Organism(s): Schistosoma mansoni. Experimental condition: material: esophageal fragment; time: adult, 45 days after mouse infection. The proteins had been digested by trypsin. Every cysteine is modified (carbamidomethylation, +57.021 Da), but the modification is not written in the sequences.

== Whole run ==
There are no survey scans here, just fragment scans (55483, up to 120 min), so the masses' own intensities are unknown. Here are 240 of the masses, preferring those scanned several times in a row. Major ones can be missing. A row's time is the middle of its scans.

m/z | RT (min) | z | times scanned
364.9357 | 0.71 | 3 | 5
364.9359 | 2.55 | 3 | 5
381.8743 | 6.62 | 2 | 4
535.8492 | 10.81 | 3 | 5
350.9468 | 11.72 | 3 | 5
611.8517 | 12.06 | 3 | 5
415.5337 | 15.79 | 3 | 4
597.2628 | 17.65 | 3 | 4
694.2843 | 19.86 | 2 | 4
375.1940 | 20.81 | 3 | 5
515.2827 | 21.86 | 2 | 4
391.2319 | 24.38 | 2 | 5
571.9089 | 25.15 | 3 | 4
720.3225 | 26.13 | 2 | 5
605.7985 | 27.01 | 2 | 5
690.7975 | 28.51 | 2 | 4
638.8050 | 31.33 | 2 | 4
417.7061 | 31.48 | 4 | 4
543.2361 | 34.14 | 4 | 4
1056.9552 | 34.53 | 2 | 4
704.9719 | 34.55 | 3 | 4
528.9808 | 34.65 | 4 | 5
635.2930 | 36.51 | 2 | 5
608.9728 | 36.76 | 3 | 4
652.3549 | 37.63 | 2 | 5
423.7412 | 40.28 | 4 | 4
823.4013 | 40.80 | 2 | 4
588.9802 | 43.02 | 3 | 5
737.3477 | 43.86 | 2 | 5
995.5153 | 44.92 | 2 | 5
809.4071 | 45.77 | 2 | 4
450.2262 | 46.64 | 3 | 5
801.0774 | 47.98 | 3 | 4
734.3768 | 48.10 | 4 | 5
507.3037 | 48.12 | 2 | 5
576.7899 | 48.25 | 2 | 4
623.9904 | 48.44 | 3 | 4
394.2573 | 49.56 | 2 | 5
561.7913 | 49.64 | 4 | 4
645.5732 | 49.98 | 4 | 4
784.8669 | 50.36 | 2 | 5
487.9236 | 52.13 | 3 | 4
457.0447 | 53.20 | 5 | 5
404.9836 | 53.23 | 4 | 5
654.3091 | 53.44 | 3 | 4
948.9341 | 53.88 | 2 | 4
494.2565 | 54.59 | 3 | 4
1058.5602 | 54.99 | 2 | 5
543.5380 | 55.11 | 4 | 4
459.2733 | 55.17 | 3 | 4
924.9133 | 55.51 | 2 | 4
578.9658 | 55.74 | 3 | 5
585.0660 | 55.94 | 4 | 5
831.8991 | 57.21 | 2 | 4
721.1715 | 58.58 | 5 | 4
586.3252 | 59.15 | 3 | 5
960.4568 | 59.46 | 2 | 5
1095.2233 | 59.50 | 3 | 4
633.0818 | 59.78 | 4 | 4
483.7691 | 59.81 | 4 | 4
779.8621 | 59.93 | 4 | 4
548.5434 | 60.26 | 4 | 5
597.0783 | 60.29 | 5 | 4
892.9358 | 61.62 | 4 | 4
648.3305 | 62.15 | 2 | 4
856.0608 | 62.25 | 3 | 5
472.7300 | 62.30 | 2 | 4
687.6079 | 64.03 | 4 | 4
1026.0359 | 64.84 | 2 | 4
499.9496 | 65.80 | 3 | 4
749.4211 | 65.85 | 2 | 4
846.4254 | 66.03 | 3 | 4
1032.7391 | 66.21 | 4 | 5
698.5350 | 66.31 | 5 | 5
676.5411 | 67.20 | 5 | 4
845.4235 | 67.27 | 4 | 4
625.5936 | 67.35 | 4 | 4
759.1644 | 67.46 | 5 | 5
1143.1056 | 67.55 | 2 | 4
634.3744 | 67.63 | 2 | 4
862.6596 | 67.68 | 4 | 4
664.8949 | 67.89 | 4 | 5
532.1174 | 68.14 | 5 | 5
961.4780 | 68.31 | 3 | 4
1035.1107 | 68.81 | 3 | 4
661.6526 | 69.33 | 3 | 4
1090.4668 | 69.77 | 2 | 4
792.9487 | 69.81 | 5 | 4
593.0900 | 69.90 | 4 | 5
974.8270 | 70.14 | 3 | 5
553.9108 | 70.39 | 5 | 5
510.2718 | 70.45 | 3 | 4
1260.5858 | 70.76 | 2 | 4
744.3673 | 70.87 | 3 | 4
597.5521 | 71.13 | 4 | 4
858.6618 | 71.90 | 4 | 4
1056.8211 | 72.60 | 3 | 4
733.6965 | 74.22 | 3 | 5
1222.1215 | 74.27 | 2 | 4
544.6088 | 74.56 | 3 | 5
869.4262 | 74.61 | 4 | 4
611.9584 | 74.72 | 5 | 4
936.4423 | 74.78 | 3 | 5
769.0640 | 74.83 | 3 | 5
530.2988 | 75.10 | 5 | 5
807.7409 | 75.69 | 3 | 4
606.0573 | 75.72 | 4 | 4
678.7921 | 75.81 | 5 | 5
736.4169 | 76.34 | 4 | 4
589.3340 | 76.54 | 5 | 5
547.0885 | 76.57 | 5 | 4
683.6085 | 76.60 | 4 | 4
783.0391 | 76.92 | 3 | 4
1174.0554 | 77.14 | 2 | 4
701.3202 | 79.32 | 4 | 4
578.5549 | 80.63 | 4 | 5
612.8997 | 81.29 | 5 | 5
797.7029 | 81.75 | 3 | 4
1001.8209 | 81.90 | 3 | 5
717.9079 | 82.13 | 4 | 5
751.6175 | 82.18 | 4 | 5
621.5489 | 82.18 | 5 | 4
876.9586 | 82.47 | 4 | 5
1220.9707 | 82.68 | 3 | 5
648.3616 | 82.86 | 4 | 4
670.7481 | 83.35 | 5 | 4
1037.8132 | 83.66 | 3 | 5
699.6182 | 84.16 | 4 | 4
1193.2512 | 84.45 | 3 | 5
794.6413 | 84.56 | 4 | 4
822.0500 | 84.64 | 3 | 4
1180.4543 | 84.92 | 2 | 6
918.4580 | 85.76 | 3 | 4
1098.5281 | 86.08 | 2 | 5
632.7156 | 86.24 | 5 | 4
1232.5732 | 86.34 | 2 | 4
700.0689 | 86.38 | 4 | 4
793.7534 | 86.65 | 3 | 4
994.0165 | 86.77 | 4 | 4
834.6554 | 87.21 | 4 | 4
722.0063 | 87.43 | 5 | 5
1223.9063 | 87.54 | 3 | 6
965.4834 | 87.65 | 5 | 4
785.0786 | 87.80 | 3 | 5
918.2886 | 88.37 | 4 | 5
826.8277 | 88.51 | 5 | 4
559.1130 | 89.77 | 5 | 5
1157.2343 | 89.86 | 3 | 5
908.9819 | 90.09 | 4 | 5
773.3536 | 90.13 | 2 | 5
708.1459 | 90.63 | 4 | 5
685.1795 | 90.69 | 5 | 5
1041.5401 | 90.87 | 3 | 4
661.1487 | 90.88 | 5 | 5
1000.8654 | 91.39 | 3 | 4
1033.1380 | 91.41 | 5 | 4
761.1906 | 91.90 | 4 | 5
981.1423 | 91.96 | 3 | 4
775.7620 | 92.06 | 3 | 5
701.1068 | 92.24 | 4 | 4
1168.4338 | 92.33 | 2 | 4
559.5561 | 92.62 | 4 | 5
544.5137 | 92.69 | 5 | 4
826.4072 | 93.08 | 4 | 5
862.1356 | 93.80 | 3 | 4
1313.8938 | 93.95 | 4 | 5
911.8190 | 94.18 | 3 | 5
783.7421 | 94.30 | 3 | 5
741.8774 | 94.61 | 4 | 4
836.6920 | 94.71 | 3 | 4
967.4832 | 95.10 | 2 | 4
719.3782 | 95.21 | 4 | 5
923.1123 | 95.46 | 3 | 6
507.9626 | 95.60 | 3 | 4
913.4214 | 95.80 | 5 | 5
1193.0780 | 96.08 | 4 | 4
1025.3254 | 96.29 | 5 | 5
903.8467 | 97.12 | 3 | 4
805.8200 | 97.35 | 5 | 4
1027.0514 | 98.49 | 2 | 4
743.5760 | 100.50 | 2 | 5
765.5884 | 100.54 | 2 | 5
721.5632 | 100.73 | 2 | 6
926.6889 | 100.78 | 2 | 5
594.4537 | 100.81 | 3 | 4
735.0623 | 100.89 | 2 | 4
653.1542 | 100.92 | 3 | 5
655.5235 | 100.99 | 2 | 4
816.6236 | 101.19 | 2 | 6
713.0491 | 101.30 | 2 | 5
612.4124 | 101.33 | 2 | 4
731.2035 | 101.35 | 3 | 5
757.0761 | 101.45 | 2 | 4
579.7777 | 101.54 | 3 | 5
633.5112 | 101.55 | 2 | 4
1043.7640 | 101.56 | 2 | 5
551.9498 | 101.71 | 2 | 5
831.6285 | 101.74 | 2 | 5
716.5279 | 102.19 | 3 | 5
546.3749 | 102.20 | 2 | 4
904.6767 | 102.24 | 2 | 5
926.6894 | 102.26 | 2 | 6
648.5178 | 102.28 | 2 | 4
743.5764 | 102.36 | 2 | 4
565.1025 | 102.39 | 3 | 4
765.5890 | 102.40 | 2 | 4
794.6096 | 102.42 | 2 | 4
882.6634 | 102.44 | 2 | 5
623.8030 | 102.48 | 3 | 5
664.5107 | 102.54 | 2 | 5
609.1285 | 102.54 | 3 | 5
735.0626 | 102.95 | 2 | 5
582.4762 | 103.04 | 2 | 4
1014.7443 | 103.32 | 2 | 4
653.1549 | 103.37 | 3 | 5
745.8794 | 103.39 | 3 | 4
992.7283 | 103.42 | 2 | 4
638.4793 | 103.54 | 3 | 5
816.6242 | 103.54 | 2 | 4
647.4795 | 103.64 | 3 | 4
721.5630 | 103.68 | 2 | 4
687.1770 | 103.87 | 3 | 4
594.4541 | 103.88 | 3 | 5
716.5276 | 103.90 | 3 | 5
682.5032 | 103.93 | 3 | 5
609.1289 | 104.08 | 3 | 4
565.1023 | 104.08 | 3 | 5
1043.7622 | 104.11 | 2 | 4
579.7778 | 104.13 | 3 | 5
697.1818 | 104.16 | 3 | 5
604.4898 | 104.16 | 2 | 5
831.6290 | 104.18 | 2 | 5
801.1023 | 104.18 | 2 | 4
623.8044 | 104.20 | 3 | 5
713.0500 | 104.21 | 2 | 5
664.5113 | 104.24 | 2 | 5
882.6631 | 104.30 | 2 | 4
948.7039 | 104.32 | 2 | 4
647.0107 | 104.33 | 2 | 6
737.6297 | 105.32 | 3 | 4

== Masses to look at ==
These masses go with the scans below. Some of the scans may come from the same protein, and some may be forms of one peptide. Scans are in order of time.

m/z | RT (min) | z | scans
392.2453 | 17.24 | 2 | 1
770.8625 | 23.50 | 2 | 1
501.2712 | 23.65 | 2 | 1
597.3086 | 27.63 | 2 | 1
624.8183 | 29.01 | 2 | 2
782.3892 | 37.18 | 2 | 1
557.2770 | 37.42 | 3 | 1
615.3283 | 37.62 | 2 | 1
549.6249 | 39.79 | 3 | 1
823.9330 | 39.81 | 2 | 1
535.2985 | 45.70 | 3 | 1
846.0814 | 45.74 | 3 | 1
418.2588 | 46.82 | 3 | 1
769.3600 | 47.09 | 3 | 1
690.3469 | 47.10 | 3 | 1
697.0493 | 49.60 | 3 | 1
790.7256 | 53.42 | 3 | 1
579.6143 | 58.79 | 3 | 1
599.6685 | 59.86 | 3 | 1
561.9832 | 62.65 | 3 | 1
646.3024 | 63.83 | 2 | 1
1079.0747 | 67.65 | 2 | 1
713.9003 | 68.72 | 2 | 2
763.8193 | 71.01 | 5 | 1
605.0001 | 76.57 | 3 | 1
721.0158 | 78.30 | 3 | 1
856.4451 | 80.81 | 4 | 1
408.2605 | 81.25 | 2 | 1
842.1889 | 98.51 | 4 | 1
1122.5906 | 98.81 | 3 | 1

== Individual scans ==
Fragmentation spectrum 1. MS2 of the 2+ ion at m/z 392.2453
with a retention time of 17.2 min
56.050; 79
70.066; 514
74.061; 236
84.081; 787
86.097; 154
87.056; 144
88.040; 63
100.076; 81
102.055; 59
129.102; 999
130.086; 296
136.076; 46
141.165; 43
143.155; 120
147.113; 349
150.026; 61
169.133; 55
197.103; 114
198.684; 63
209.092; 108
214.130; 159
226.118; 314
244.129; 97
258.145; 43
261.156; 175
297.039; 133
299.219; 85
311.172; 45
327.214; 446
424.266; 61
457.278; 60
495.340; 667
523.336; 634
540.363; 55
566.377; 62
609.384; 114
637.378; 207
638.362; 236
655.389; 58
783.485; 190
Annotation:
imm. P: 70.066
imm. K-NH3: 84.081
imm. L/I: 86.097
imm. N: 87.056
y1-H2O: 129.102
y1-NH3: 130.086
y1: 147.113
b2-NH3: 197.103
b2: 214.130
y2-NH3: 244.129
y2: 261.156
a3: 299.219
internal PVN: 311.172
b3: 327.214
b4: 424.266
y4: 457.278
a5: 495.340
b5: 523.336
a6: 609.384
b6: 637.378
p: 783.485
Shortlist:
* GRIPVNK - 0.99
Protein: Dihydrolipoyl dehydrogenase (G4VCN8)

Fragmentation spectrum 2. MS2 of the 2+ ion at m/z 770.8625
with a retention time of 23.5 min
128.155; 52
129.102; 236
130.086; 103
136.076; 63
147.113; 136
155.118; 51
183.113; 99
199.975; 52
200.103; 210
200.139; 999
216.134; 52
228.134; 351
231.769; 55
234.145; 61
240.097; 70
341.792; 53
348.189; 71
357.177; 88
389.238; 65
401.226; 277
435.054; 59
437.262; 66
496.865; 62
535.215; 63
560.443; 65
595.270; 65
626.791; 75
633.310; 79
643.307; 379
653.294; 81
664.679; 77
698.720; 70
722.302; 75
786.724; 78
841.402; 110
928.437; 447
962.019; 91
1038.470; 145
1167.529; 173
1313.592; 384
Annotation:
y1-H2O: 129.102
y1-NH3: 130.086
y1: 147.113
a2: 200.139
b2: 228.134
b3: 357.177
y3: 389.238
y5: 633.310
y7: 841.402
y8: 928.437
y10-NH3: 1167.529
y11: 1313.592
Shortlist:
* NIEQQSAHEDLEK - 0.99
Protein: Bicaudal D-like protein (G4V630)

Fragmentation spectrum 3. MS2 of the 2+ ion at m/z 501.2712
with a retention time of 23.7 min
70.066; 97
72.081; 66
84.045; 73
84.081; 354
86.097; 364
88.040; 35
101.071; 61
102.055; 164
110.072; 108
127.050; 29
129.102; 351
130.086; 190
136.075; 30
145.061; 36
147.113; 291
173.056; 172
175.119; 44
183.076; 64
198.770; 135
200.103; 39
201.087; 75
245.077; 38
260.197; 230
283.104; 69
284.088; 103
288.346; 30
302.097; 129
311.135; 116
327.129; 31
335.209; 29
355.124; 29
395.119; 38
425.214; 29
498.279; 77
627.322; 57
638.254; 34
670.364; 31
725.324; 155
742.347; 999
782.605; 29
Annotation:
imm. E-H2O: 84.045
imm. K-NH3: 84.081
imm. L/I: 86.097
imm. D: 88.040
imm. E: 102.055
y1-H2O: 129.102
y1-NH3: 130.086
y1: 147.113
internal ED: 245.077
y2: 260.197
b4: 498.279
b5: 627.322
b6-NH3: 725.324
b6: 742.347
Shortlist:
* RNNLEDLK - 0.98
Protein: RNA helicase (G4VEF4)

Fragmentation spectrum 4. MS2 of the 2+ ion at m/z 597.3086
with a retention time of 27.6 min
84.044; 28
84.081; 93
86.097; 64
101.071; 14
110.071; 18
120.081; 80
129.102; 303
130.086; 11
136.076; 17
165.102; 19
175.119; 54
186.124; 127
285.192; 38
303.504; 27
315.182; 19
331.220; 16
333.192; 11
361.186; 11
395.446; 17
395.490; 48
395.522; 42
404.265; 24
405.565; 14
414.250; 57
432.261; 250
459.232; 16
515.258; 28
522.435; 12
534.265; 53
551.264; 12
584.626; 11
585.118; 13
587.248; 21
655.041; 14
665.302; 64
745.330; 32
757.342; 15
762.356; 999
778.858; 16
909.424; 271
Annotation:
imm. K-NH3: 84.081
imm. F: 120.081
a2: 129.102
y1: 175.119
internal GK: 186.124
b3: 285.192
internal GKF: 333.192
a4: 404.265
b4-H2O: 414.250
b4: 432.261
y5: 534.265
y6: 665.302
y7-NH3: 745.330
y7: 762.356
y8: 909.424
Shortlist:
* VGKFPMSANSR - 0.99
Protein: Dihydrolipoyl dehydrogenase (G4VCN8)

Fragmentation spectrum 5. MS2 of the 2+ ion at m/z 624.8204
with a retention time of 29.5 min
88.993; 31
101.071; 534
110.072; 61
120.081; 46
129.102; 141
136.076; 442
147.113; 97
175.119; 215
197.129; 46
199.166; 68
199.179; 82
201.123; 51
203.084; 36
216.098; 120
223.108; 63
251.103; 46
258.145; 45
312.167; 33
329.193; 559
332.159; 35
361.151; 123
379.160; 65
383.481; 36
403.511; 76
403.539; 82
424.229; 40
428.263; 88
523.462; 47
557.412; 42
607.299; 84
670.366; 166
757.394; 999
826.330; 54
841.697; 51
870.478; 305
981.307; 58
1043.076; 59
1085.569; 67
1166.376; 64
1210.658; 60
Annotation:
imm. Q: 101.071
imm. Y: 136.076
y1: 175.119
internal VP: 197.129
internal IS: 201.123
internal SQ: 216.098
a2: 223.108
b2: 251.103
y3-NH3: 312.167
y3: 329.193
b3-H2O: 361.151
b3: 379.160
y4: 428.263
y6: 670.366
y7: 757.394
y8: 870.478
y10: 1085.569
Shortlist:
* YSQISNQVPGR - 0.99
Protein: Bicaudal D-like protein (G4V630)

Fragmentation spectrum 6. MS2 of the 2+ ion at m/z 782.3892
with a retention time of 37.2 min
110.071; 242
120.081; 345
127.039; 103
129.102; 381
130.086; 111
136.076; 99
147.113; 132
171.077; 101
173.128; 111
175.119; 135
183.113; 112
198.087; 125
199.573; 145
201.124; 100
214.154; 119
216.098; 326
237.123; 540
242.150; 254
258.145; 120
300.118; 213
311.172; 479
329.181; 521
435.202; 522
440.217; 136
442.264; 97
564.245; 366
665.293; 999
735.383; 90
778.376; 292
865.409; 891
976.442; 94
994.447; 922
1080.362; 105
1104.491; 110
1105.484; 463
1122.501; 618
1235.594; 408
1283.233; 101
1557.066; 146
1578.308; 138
Annotation:
y1-H2O: 129.102
y1-NH3: 130.086
y1: 147.113
a2: 173.128
b2-H2O: 183.113
internal SQ-H2O: 198.087
b2: 201.124
internal QL-CO: 214.154
internal SQ: 216.098
internal QL: 242.150
y2-NH3: 258.145
b3-H2O: 311.172
b3: 329.181
y3: 435.202
b4: 442.264
y4: 564.245
y5: 665.293
y6: 778.376
y7: 865.409
y8-H2O: 976.442
y8: 994.447
y9-H2O: 1104.491
y9-NH3: 1105.484
y9: 1122.501
y10: 1235.594
Shortlist:
* LSQLQESITECQK - 0.99
Protein: Bicaudal D-like protein (G4V630)

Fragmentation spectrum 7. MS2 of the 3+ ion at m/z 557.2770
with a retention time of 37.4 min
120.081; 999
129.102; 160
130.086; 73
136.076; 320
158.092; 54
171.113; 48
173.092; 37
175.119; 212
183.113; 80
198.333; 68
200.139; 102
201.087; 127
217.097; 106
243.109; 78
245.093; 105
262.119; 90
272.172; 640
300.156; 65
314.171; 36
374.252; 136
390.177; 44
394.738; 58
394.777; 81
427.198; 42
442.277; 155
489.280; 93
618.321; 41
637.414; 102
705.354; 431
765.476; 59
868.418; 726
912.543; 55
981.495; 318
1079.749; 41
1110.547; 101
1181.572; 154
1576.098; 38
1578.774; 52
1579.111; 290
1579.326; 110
Annotation:
imm. F: 120.081
imm. Y: 136.076
y1-NH3: 158.092
internal VA: 171.113
internal AE-CO: 173.092
y1: 175.119
internal KA: 200.139
internal AE: 201.087
internal NQ: 243.109
b2-NH3: 245.093
b2: 262.119
internal VAE: 300.156
internal AEI: 314.171
y3: 374.252
b3: 390.177
y4: 489.280
y5: 618.321
y6: 705.354
y7: 868.418
y8: 981.495
y9: 1110.547
y10: 1181.572
Shortlist:
* FNQVAEIYSEDKAR - 0.99
Protein: Peptidyl-prolyl cis-trans isomerase (G4V8N4)

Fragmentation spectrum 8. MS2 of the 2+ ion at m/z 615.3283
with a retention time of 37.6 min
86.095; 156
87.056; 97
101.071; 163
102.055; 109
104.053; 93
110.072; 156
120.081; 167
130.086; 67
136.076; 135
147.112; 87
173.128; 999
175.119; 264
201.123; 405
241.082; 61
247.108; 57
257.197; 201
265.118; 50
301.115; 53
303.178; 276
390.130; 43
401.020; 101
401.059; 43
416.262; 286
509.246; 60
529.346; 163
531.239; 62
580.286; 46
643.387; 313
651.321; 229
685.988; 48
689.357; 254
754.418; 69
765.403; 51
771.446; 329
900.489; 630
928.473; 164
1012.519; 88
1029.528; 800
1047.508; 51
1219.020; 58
Annotation:
imm. L/I: 86.095
imm. N: 87.056
imm. Q: 101.071
imm. E: 102.055
a2: 173.128
y1: 175.119
b2: 201.123
y2: 303.178
y3: 416.262
y4: 529.346
y5: 643.387
y6-NH3: 754.418
y6: 771.446
y7: 900.489
y8: 1029.528
Shortlist:
* SLEEQNLIQR - 0.99
Protein: Bicaudal D-like protein (G4V630)

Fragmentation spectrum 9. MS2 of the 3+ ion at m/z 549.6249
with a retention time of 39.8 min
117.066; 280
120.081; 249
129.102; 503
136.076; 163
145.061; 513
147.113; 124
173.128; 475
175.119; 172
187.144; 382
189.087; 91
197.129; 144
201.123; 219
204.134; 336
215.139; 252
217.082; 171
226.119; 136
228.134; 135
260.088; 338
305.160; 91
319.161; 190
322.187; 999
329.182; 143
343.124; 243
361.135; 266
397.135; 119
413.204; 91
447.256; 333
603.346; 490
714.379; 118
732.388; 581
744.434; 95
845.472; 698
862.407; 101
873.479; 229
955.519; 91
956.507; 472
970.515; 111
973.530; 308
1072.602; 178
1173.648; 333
Annotation:
a2: 117.066
y1-H2O: 129.102
b2: 145.061
y1: 147.113
internal TV-CO: 173.128
internal TI-CO: 187.144
internal DT-CO: 189.087
internal TI-H2O: 197.129
internal TV: 201.123
y2: 204.134
internal TI: 215.139
internal DT: 217.082
internal VQ: 228.134
b3: 260.088
y3: 319.161
internal TVQ: 329.182
b4-H2O: 343.124
b4: 361.135
y4: 447.256
y6: 603.346
y7-H2O: 714.379
y7: 732.388
y8: 845.472
y9-H2O: 955.519
y9-NH3: 956.507
y9: 973.530
y10: 1072.602
y11: 1173.648
Shortlist:
* SGDTITVQLEGVKDGK - 0.99
Protein: Dihydrolipoyl dehydrogenase (G4VCN8)

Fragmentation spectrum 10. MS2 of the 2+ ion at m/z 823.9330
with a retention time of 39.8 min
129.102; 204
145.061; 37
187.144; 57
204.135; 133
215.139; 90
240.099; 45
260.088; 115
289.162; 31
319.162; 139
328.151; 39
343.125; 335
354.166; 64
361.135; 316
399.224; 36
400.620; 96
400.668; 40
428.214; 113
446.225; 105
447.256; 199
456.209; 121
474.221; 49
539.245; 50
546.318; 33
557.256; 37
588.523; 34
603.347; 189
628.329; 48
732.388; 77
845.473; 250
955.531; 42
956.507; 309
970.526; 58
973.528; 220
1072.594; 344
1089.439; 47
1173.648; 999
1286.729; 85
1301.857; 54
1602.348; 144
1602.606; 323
Same neutral mass as scan 9, at another charge and at about the same time. The peaks in common include scan 9's y3, y4, y6, y7, y8, y9, y10 and y11.
Annotation:
y1-H2O: 129.102
b2: 145.061
internal TI-CO: 187.144
y2: 204.135
internal TI: 215.139
b3: 260.088
y3: 319.162
b4-H2O: 343.125
b4: 361.135
internal LEGV: 399.224
internal QLEG: 428.214
a5: 446.225
y4: 447.256
b5-H2O: 456.209
b5: 474.221
b6-H2O: 557.256
y6: 603.347
y7: 732.388
y8: 845.473
y9-NH3: 956.507
y9: 973.528
y10: 1072.594
y11: 1173.648
y12: 1286.729
Shortlist:
* SGDTITVQLEGVKDGK - 0.99
Protein: Dihydrolipoyl dehydrogenase (G4VCN8)

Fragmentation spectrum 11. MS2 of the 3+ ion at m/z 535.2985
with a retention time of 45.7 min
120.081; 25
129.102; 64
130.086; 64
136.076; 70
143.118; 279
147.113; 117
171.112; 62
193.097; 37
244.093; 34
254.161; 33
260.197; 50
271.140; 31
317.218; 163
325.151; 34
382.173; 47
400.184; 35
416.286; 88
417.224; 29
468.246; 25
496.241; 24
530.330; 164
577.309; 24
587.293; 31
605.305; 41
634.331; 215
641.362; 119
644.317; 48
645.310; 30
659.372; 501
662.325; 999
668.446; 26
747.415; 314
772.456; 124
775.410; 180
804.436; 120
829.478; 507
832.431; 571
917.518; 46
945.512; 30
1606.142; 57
Annotation:
y1-H2O: 129.102
y1-NH3: 130.086
imm. Y: 136.076
internal GL-CO: 143.118
y1: 147.113
internal GL: 171.112
internal EN: 244.093
b2: 254.161
y2: 260.197
internal NVG: 271.140
y3: 317.218
internal ENVG: 400.184
y4: 416.286
b3: 417.224
y5: 530.330
a5: 577.309
b5-H2O: 587.293
b5: 605.305
a6: 634.331
y6-H2O: 641.362
b6-H2O: 644.317
y6: 659.372
b6: 662.325
a7: 747.415
y7: 772.456
b7: 775.410
a8: 804.436
y8: 829.478
b8: 832.431
a9: 917.518
b9: 945.512
Shortlist:
* RPYTSGLGLENVGIK - 0.99
Protein: Dihydrolipoyl dehydrogenase (G4VCN8)

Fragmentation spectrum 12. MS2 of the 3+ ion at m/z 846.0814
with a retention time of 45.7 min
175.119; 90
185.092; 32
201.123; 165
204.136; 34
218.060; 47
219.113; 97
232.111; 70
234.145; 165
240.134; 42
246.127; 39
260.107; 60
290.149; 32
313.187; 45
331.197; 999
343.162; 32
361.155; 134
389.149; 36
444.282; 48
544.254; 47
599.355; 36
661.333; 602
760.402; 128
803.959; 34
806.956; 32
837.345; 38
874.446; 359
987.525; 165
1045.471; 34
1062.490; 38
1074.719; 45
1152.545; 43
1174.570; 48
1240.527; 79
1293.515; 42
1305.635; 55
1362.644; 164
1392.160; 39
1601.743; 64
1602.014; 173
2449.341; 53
Annotation:
internal PS: 185.092
b2: 201.123
internal GC: 218.060
internal VC-CO: 232.111
y2: 234.145
internal VC: 260.107
y3-H2O: 313.187
y3: 331.197
b3: 361.155
internal CVE: 389.149
y4: 444.282
y6: 661.333
y7: 760.402
y8: 874.446
y9: 987.525
b10: 1174.570
y12: 1305.635
y13: 1362.644
Shortlist:
* TVCVEKNETLGGTCLNVGCIPSK - 0.99
Protein: Dihydrolipoyl dehydrogenase (G4VCN8)

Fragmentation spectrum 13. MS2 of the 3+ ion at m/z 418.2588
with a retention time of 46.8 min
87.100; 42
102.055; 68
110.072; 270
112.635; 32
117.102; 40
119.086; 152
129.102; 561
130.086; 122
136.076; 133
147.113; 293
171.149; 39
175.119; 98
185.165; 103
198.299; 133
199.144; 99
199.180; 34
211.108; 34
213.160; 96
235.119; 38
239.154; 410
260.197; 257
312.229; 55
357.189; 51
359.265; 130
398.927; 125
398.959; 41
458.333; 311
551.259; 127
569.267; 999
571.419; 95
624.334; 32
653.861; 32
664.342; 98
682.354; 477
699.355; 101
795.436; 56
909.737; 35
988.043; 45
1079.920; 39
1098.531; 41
Annotation:
a1: 102.055
y1-H2O: 129.102
y1-NH3: 130.086
y1: 147.113
internal VV-CO: 171.149
internal IV-CO: 185.165
internal VV: 199.144
internal IV: 213.160
y2: 260.197
internal IVV: 312.229
b3: 357.189
y3: 359.265
y4: 458.333
b5-H2O: 551.259
b5: 569.267
y5: 571.419
b6-H2O: 664.342
b6: 682.354
b7: 795.436
Shortlist:
* ERAPDLIVVIK - 0.99
Protein: Hexosyltransferase (A0A3Q0KPS3)

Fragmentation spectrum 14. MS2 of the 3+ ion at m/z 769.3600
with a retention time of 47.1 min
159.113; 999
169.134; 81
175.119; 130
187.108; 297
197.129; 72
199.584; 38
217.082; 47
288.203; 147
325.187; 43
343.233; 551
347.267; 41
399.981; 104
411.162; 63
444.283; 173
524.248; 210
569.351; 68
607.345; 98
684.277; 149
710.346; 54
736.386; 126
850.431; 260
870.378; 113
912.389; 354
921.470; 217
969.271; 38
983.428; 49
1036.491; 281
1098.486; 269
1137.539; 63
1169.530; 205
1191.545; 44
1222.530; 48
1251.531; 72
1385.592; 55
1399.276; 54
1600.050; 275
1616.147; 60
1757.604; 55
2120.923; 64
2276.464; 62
Annotation:
a2: 159.113
internal PV-CO: 169.134
b2: 187.108
internal PV: 197.129
internal TD: 217.082
y3: 343.233
internal ADSH: 411.162
y4: 444.283
y5: 607.345
b7: 710.346
y6: 736.386
y7: 850.431
b8: 870.378
y8: 921.470
y9: 1036.491
b10: 1098.486
y10: 1137.539
b11: 1169.530
y11-NH3: 1191.545
b13: 1385.592
Shortlist:
* SVADSHLCLDATDANEYTPVK - 0.99
Protein: Polypeptide N-acetylgalactosaminyltransferase (A0A3Q0KGC3)

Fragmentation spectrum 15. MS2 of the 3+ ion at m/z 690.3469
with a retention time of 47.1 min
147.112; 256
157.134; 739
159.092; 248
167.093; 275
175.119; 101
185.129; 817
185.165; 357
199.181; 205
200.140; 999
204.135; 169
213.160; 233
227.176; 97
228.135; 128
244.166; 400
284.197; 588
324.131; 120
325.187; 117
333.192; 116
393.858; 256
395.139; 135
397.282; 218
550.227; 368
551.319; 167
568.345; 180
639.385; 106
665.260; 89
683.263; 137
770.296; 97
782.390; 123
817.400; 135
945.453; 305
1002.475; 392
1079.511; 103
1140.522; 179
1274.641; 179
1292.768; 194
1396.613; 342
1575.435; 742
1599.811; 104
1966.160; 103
Annotation:
y1: 147.112
a2: 157.134
imm. W: 159.092
b2: 185.129
b3: 284.197
y2: 333.192
b4: 397.282
y7: 817.400
y8: 945.453
y9: 1002.475
y12: 1396.613
Shortlist:
* AIVILYPCHGQGGNQQWK - 0.90
Protein: Polypeptide N-acetylgalactosaminyltransferase (A0A3Q0KGC3)
Likely interfering peptide: EDHSDVSNQLYACYAIGK [z=3] - y2 204.135, y5 551.319, b6 683.263, b7 770.296, y7 782.390

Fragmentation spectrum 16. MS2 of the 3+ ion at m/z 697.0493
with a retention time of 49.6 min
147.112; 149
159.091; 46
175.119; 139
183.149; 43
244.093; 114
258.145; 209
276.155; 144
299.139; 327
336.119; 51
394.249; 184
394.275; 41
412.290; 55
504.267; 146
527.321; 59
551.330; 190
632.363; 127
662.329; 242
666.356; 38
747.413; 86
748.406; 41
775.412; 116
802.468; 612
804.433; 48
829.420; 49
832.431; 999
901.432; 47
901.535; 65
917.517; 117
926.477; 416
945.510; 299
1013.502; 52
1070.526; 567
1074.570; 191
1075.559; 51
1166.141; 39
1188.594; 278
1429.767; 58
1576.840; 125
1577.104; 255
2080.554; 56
Compared with scan 11, this peptide measures about 485.25 Da heavier. The peaks in common include that scan's b6, b7, b8, b9 and y1. Shifted by that mass: scan 11's y3 to 802.468 (y7 here), y4 to 901.535 (y8 here).
Annotation:
y1: 147.112
internal EN: 244.093
y2-H2O: 258.145
y2: 276.155
internal GIKL: 412.290
y4: 504.267
y5: 632.363
b6: 662.329
a7: 747.413
b7: 775.412
y7: 802.468
a8: 804.433
b8: 832.431
y8: 901.535
a9: 917.517
b9: 945.510
b10: 1074.570
b11: 1188.594
Shortlist:
* RPYTSGLGLENVGIKLDEK - 0.99
Protein: Dihydrolipoyl dehydrogenase (G4VCN8)
Likely interfering peptide: YYDGYENIGSPYDTFKR [z=3] - y1 175.119, y4 551.330, y5 666.356, y6 829.420, y7 926.477, y8 1013.502, y9 1070.526

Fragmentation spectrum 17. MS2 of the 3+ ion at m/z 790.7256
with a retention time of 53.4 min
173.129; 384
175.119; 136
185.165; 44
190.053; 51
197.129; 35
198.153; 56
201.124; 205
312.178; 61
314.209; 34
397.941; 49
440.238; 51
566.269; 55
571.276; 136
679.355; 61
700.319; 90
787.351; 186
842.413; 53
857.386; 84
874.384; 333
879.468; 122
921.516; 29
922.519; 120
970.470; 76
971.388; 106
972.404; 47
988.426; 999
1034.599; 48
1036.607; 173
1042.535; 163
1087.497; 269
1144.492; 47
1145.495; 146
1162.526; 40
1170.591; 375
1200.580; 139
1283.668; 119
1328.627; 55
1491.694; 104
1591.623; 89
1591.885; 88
Annotation:
a2: 173.129
y1: 175.119
b2: 201.124
y2: 312.178
b3: 314.209
y3: 440.238
y4: 571.276
y5: 700.319
y6: 787.351
y7: 874.384
b8: 879.468
y8: 988.426
b9: 1042.535
y9: 1087.497
b10: 1170.591
y10: 1200.580
b11: 1283.668
y11: 1328.627
y12: 1491.694
Shortlist:
* SLLNNSHLYQLVNSSEMQHR - 0.99
Protein: Dihydrolipoyl dehydrogenase (G4VCN8)

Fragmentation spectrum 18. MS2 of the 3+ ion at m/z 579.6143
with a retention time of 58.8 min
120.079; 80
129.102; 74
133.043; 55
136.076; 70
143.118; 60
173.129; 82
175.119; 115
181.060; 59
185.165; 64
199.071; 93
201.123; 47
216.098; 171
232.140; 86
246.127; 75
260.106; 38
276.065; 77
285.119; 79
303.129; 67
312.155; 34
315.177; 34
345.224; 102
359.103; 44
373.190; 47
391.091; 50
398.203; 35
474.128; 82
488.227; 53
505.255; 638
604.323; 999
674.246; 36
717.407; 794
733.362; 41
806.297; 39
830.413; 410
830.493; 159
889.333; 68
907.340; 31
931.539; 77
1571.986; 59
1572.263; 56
Annotation:
imm. C(cam): 133.043
internal SI-CO: 173.129
y1: 175.119
b2-NH3: 199.071
internal SI: 201.123
b2: 216.098
y2: 232.140
internal VC: 260.106
internal DC: 276.065
b3-H2O: 285.119
b3: 303.129
y3: 345.224
internal LVC: 373.190
internal DCD: 391.091
b4-H2O: 398.203
y4-NH3: 488.227
y4: 505.255
y5: 604.323
b6-NH3: 674.246
y6: 717.407
b7: 806.297
y7: 830.493
b8-H2O: 889.333
b8: 907.340
y8: 931.539
Shortlist:
* SQSIDCDTLLVCIGR - 0.99
Protein: Dihydrolipoyl dehydrogenase (G4VCN8)

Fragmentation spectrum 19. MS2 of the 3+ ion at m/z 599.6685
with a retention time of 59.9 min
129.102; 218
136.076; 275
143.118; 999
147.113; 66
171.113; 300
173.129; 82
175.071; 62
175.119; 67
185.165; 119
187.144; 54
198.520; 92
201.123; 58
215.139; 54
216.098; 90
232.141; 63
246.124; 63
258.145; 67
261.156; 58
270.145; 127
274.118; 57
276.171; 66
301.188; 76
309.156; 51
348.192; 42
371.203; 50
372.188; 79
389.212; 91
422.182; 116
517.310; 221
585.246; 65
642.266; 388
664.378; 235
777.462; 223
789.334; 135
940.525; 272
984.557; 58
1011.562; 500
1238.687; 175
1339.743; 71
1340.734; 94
Annotation:
y1-H2O: 129.102
imm. Y: 136.076
a2: 143.118
y1: 147.113
b2: 171.113
internal SL-CO: 173.129
internal SS: 175.071
internal LT-CO: 187.144
internal SL: 201.123
internal LT: 215.139
internal TGG: 216.098
b3: 258.145
y2: 261.156
internal FK: 276.171
internal IAY: 348.192
y3-H2O: 371.203
y3-NH3: 372.188
y3: 389.212
y4: 517.310
y5: 664.378
y6: 777.462
y7: 940.525
y8: 1011.562
y11: 1238.687
y12: 1339.743
y12 M+1: 1340.734
Shortlist:
* AVSSLTGGIAYLFKQNK - 0.99
Protein: Dihydrolipoyl dehydrogenase (G4VCN8)
Likely interfering peptide: LVSWYDNEFGYSCR [z=3] - y1 175.119, y3 422.182, y4 585.246, y5 642.266, y6 789.334

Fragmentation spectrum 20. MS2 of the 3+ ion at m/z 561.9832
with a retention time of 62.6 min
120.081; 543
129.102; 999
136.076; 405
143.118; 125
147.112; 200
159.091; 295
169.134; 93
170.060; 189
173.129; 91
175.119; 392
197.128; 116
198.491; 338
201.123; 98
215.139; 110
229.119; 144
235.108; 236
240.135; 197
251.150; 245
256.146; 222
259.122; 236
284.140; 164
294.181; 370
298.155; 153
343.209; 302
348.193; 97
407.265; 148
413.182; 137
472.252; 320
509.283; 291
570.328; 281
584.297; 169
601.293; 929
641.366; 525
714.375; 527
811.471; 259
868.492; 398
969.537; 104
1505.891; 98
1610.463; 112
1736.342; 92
Annotation:
imm. F: 120.081
y1-H2O: 129.102
imm. Y: 136.076
y1: 147.112
b2-H2O: 240.135
y2: 294.181
internal IAY: 348.193
y3: 407.265
y4: 570.328
y5: 641.366
y7: 811.471
y8: 868.492
y9: 969.537
Shortlist:
* EKAVSSLTGGIAYLFK - 0.99
Protein: Dihydrolipoyl dehydrogenase (G4VCN8)

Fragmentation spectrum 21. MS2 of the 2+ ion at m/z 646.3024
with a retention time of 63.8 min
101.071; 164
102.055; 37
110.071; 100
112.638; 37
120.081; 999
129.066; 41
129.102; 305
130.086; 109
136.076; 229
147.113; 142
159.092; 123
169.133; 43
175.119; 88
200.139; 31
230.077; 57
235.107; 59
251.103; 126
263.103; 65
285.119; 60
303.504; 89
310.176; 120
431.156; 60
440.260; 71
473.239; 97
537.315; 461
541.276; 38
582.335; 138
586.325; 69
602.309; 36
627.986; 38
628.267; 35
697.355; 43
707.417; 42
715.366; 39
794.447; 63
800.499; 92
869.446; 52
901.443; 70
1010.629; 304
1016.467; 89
Annotation:
a2: 101.071
imm. E: 102.055
imm. F: 120.081
b2: 129.066
y1-H2O: 129.102
y1-NH3: 130.086
imm. Y: 136.076
y1: 147.113
imm. W: 159.092
internal FD-CO: 235.107
internal FD: 263.103
y2: 310.176
internal DWE: 431.156
y3: 473.239
y4: 586.325
y5-H2O: 697.355
y5: 715.366
y6: 901.443
y7: 1016.467
Shortlist:
* GAFDWELYYK - 0.99
Protein: Polypeptide N-acetylgalactosaminyltransferase (A0A3Q0KGC3)

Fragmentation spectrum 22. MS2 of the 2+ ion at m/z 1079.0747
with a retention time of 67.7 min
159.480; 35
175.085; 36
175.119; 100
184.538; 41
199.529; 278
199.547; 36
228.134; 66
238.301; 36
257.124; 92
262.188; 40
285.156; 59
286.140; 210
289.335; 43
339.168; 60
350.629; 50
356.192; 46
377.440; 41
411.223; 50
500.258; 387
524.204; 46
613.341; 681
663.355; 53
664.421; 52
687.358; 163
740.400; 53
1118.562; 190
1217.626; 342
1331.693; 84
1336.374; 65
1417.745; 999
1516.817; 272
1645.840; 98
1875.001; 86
Annotation:
y1: 175.119
internal VQ: 228.134
internal QQ: 257.124
b3: 286.140
internal VQQ: 356.192
y4: 500.258
y5: 613.341
b7: 740.400
y9: 1118.562
y10: 1217.626
y12: 1417.745
y13: 1516.817
Shortlist:
* GIDVQQVSLVINYDLPNNR - 0.90
Protein: RNA helicase (G4VEF4)

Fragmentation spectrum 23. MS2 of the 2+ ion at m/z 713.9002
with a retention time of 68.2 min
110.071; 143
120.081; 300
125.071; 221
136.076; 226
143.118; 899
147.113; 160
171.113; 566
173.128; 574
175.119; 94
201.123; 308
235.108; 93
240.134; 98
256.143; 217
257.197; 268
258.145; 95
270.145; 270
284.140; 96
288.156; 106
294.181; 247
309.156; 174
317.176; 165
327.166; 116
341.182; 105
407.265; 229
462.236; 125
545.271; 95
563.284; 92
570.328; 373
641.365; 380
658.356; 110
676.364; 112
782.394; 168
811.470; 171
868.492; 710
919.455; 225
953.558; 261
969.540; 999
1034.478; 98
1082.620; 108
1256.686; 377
Against scan 20, this peptide measures about 257.14 Da lighter. Recurring here: that scan's y1, y2, y3, y4, y5, y7, y8 and y9.
Annotation:
imm. F: 120.081
imm. Y: 136.076
a2: 143.118
y1: 147.113
b2: 171.113
internal SL-CO: 173.128
internal SL: 201.123
internal AY: 235.108
b3-H2O: 240.134
b3: 258.145
internal SSL-H2O: 270.145
internal SSL: 288.156
y2: 294.181
b4-H2O: 327.166
y3: 407.265
y4: 570.328
y5: 641.365
y7: 811.470
y8: 868.492
y9: 969.540
y10: 1082.620
y12: 1256.686
Shortlist:
* AVSSLTGGIAYLFK - 0.99
Protein: Dihydrolipoyl dehydrogenase (G4VCN8)

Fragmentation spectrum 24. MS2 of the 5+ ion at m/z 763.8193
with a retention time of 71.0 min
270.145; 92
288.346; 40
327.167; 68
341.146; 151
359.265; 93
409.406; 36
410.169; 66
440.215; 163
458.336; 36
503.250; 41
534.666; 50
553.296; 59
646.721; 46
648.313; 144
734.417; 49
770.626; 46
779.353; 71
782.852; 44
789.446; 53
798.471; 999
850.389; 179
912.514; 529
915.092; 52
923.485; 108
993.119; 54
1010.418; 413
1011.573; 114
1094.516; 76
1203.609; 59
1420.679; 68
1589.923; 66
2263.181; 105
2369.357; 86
Annotation:
b4-H2O: 327.167
internal PNE: 341.146
y3: 359.265
internal PNEV: 440.215
y4: 458.336
internal PNEVL: 553.296
y7: 798.471
y8: 912.514
y9: 1011.573
Shortlist:
* AVSSLTGGIAYLFKQNKVDHVNGFGSIVNPNEVLVK - 0.60
Protein: Dihydrolipoyl dehydrogenase (G4VCN8), if the peptide is right

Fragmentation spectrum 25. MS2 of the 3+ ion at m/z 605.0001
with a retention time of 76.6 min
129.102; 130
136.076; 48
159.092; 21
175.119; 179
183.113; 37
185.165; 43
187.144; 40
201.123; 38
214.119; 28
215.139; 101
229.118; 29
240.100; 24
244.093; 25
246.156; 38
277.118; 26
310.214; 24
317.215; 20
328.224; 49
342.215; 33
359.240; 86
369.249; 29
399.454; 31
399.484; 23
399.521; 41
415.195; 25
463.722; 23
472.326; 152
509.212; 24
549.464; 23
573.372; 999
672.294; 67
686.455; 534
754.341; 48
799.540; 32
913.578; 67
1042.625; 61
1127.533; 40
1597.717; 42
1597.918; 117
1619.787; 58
Annotation:
y1: 175.119
internal IT-CO: 187.144
internal EV-CO: 201.123
b2: 214.119
internal IT: 215.139
internal EV: 229.118
internal EN: 244.093
y2: 246.156
internal LIT-H2O: 310.214
internal LIT: 328.224
y3-NH3: 342.215
y3: 359.240
b4: 415.195
y4: 472.326
y5: 573.372
b6: 672.294
y6: 686.455
b7-NH3: 754.341
y7: 799.540
y8: 913.578
y9: 1042.625
b10: 1127.533
Shortlist:
* VNNSQEVENLITLLAR - 0.99
Protein: Selenocysteine-specific elongation factor (A0A3Q0KTJ6)

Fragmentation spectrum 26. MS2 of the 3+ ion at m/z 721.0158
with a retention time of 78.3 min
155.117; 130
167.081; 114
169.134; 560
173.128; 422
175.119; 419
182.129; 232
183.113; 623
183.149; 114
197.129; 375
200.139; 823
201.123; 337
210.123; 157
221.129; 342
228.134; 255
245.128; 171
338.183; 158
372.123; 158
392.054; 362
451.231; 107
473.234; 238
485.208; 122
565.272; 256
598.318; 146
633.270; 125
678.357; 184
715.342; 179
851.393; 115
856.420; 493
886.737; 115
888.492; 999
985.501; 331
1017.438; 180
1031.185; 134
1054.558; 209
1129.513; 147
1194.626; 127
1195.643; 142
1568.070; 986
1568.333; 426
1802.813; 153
Annotation:
a2: 173.128
y1: 175.119
b2-H2O: 183.113
b2: 201.123
y2: 338.183
y5: 715.342
y9: 1129.513
Shortlist:
* TVVCPFIDVIDADTFEYR isolated at M+1 - 0.80
Protein: Polypeptide N-acetylgalactosaminyltransferase (A0A3Q0KGC3), if the peptide is right

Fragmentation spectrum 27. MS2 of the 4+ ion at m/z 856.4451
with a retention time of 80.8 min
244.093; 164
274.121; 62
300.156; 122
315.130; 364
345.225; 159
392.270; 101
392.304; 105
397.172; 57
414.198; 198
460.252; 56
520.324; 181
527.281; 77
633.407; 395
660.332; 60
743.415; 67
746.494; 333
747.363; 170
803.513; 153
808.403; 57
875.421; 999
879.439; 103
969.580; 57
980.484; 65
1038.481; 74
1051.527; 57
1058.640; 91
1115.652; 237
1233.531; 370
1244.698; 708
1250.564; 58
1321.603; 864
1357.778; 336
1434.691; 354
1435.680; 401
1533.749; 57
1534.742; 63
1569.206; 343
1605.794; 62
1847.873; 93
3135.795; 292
Annotation: no assignments
Shortlist: no confident match

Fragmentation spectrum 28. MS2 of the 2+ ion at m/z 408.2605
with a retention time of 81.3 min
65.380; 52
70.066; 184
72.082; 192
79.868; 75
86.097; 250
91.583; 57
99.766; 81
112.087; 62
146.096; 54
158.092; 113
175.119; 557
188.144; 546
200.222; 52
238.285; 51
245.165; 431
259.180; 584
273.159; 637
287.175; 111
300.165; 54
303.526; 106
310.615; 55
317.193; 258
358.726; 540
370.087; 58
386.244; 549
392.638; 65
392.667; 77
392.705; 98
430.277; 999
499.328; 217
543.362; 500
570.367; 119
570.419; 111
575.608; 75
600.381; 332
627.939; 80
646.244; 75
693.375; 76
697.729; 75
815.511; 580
Annotation: no assignments
Shortlist: not identified

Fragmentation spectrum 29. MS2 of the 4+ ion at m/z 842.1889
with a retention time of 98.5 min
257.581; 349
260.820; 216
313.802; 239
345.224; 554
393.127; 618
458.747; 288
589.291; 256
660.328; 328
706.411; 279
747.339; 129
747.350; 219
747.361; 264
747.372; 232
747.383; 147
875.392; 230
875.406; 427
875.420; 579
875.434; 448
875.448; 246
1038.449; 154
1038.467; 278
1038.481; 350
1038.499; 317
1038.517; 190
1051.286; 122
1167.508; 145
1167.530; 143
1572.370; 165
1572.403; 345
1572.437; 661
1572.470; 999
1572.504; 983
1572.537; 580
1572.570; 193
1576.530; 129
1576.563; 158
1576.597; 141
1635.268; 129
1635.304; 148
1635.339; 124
Annotation:
y3: 345.224
y5: 589.291
y6: 660.328
y7: 747.361
y9: 875.420
y10: 1038.481
y11: 1167.530
Shortlist:
* LLGVHLLGPSAGELINEAVLAMEYGASAEDVAR - 0.60
Protein: Dihydrolipoyl dehydrogenase (G4VCN8), if the peptide is right

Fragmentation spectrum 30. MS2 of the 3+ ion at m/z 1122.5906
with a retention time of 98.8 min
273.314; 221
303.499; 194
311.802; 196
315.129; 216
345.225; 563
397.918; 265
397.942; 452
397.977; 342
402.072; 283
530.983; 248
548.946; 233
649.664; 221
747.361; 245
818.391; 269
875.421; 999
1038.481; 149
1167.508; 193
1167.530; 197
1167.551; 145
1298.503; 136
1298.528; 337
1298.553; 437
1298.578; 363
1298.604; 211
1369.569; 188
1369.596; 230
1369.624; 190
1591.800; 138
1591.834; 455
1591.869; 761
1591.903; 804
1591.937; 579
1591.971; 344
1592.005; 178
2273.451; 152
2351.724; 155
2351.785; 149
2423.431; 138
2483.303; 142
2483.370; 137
Annotation:
internal NEA: 315.129
y3: 345.225
y7: 747.361
y8: 818.391
y9: 875.421
y10: 1038.481
y11: 1167.530
y12: 1298.578
y13: 1369.596
Shortlist:
* LLGVHLLGPSAGELINEAVLAMEYGASAEDVAR - 0.90
Protein: Dihydrolipoyl dehydrogenase (G4VCN8)

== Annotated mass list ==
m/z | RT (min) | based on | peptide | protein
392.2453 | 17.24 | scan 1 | GRIPVNK | Dihydrolipoyl dehydrogenase (G4VCN8)
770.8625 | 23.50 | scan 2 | NIEQQSAHEDLEK | Bicaudal D-like protein (G4V630)
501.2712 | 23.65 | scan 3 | RNNLEDLK | RNA helicase (G4VEF4)
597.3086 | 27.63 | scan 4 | VGKFPMSANSR | Dihydrolipoyl dehydrogenase (G4VCN8)
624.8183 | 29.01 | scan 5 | YSQISNQVPGR | Bicaudal D-like protein (G4V630)
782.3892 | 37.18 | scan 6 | LSQLQESITECQK | Bicaudal D-like protein (G4V630)
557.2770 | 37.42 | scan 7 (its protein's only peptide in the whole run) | FNQVAEIYSEDKAR | Peptidyl-prolyl cis-trans isomerase (G4V8N4) (rests on one peptide)
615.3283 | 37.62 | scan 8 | SLEEQNLIQR | Bicaudal D-like protein (G4V630)
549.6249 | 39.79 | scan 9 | SGDTITVQLEGVKDGK | Dihydrolipoyl dehydrogenase (G4VCN8)
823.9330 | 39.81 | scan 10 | SGDTITVQLEGVKDGK | Dihydrolipoyl dehydrogenase (G4VCN8)
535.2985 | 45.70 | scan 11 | RPYTSGLGLENVGIK | Dihydrolipoyl dehydrogenase (G4VCN8)
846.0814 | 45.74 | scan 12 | TVCVEKNETLGGTCLNVGCIPSK | Dihydrolipoyl dehydrogenase (G4VCN8)
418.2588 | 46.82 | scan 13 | ERAPDLIVVIK | Hexosyltransferase (A0A3Q0KPS3)
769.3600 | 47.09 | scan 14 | SVADSHLCLDATDANEYTPVK | Polypeptide N-acetylgalactosaminyltransferase (A0A3Q0KGC3)
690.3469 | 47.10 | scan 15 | AIVILYPCHGQGGNQQWK | Polypeptide N-acetylgalactosaminyltransferase (A0A3Q0KGC3)
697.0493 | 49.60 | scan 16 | RPYTSGLGLENVGIKLDEK | Dihydrolipoyl dehydrogenase (G4VCN8)
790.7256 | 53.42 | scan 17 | SLLNNSHLYQLVNSSEMQHR | Dihydrolipoyl dehydrogenase (G4VCN8)
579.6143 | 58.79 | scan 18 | SQSIDCDTLLVCIGR | Dihydrolipoyl dehydrogenase (G4VCN8)
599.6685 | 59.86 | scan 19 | AVSSLTGGIAYLFKQNK | Dihydrolipoyl dehydrogenase (G4VCN8)
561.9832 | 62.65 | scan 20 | EKAVSSLTGGIAYLFK | Dihydrolipoyl dehydrogenase (G4VCN8)
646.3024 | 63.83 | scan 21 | GAFDWELYYK | Polypeptide N-acetylgalactosaminyltransferase (A0A3Q0KGC3)
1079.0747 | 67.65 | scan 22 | GIDVQQVSLVINYDLPNNR | RNA helicase (G4VEF4)
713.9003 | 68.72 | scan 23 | AVSSLTGGIAYLFK | Dihydrolipoyl dehydrogenase (G4VCN8)
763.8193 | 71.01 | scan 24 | AVSSLTGGIAYLFKQNKVDHVNGFGSIVNPNEVLVK (uncertain) | Dihydrolipoyl dehydrogenase (G4VCN8), if the peptide is right
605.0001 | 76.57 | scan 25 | VNNSQEVENLITLLAR | Selenocysteine-specific elongation factor (A0A3Q0KTJ6)
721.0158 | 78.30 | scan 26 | TVVCPFIDVIDADTFEYR isolated at M+1 (uncertain) | Polypeptide N-acetylgalactosaminyltransferase (A0A3Q0KGC3), if the peptide is right
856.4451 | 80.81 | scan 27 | unlabelled | -
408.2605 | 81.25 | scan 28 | unlabelled | -
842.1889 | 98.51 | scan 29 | LLGVHLLGPSAGELINEAVLAMEYGASAEDVAR (uncertain) | Dihydrolipoyl dehydrogenase (G4VCN8), if the peptide is right
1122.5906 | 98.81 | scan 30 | LLGVHLLGPSAGELINEAVLAMEYGASAEDVAR | Dihydrolipoyl dehydrogenase (G4VCN8)

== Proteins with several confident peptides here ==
- Scans 1, 4, 9, 10, 11, 12, 16, 17, 18, 19, 20, 23 and 30: 12 peptides of Dihydrolipoyl dehydrogenase (G4VCN8). These scans cover residues 55-97, 116-134, 272-328, 405-415 and 437-469 of its 497 residues. Scans 24 and 29 may belong here too.
- Scans 2, 5, 6 and 8: 4 peptides of Bicaudal D-like protein (G4V630). These scans cover residues 67-76, 132-144, 274-286 and 649-659 of its 910 residues.
- Scans 3 and 22: 2 peptides of RNA helicase (G4VEF4). These scans cover residues 7-14 and 330-348 of its 401 residues.
- Scans 14, 15 and 21: 3 peptides of Polypeptide N-acetylgalactosaminyltransferase (A0A3Q0KGC3). These scans cover residues 197-206, 377-397 and 440-457 of its 514 residues. Scan 26 may belong here too.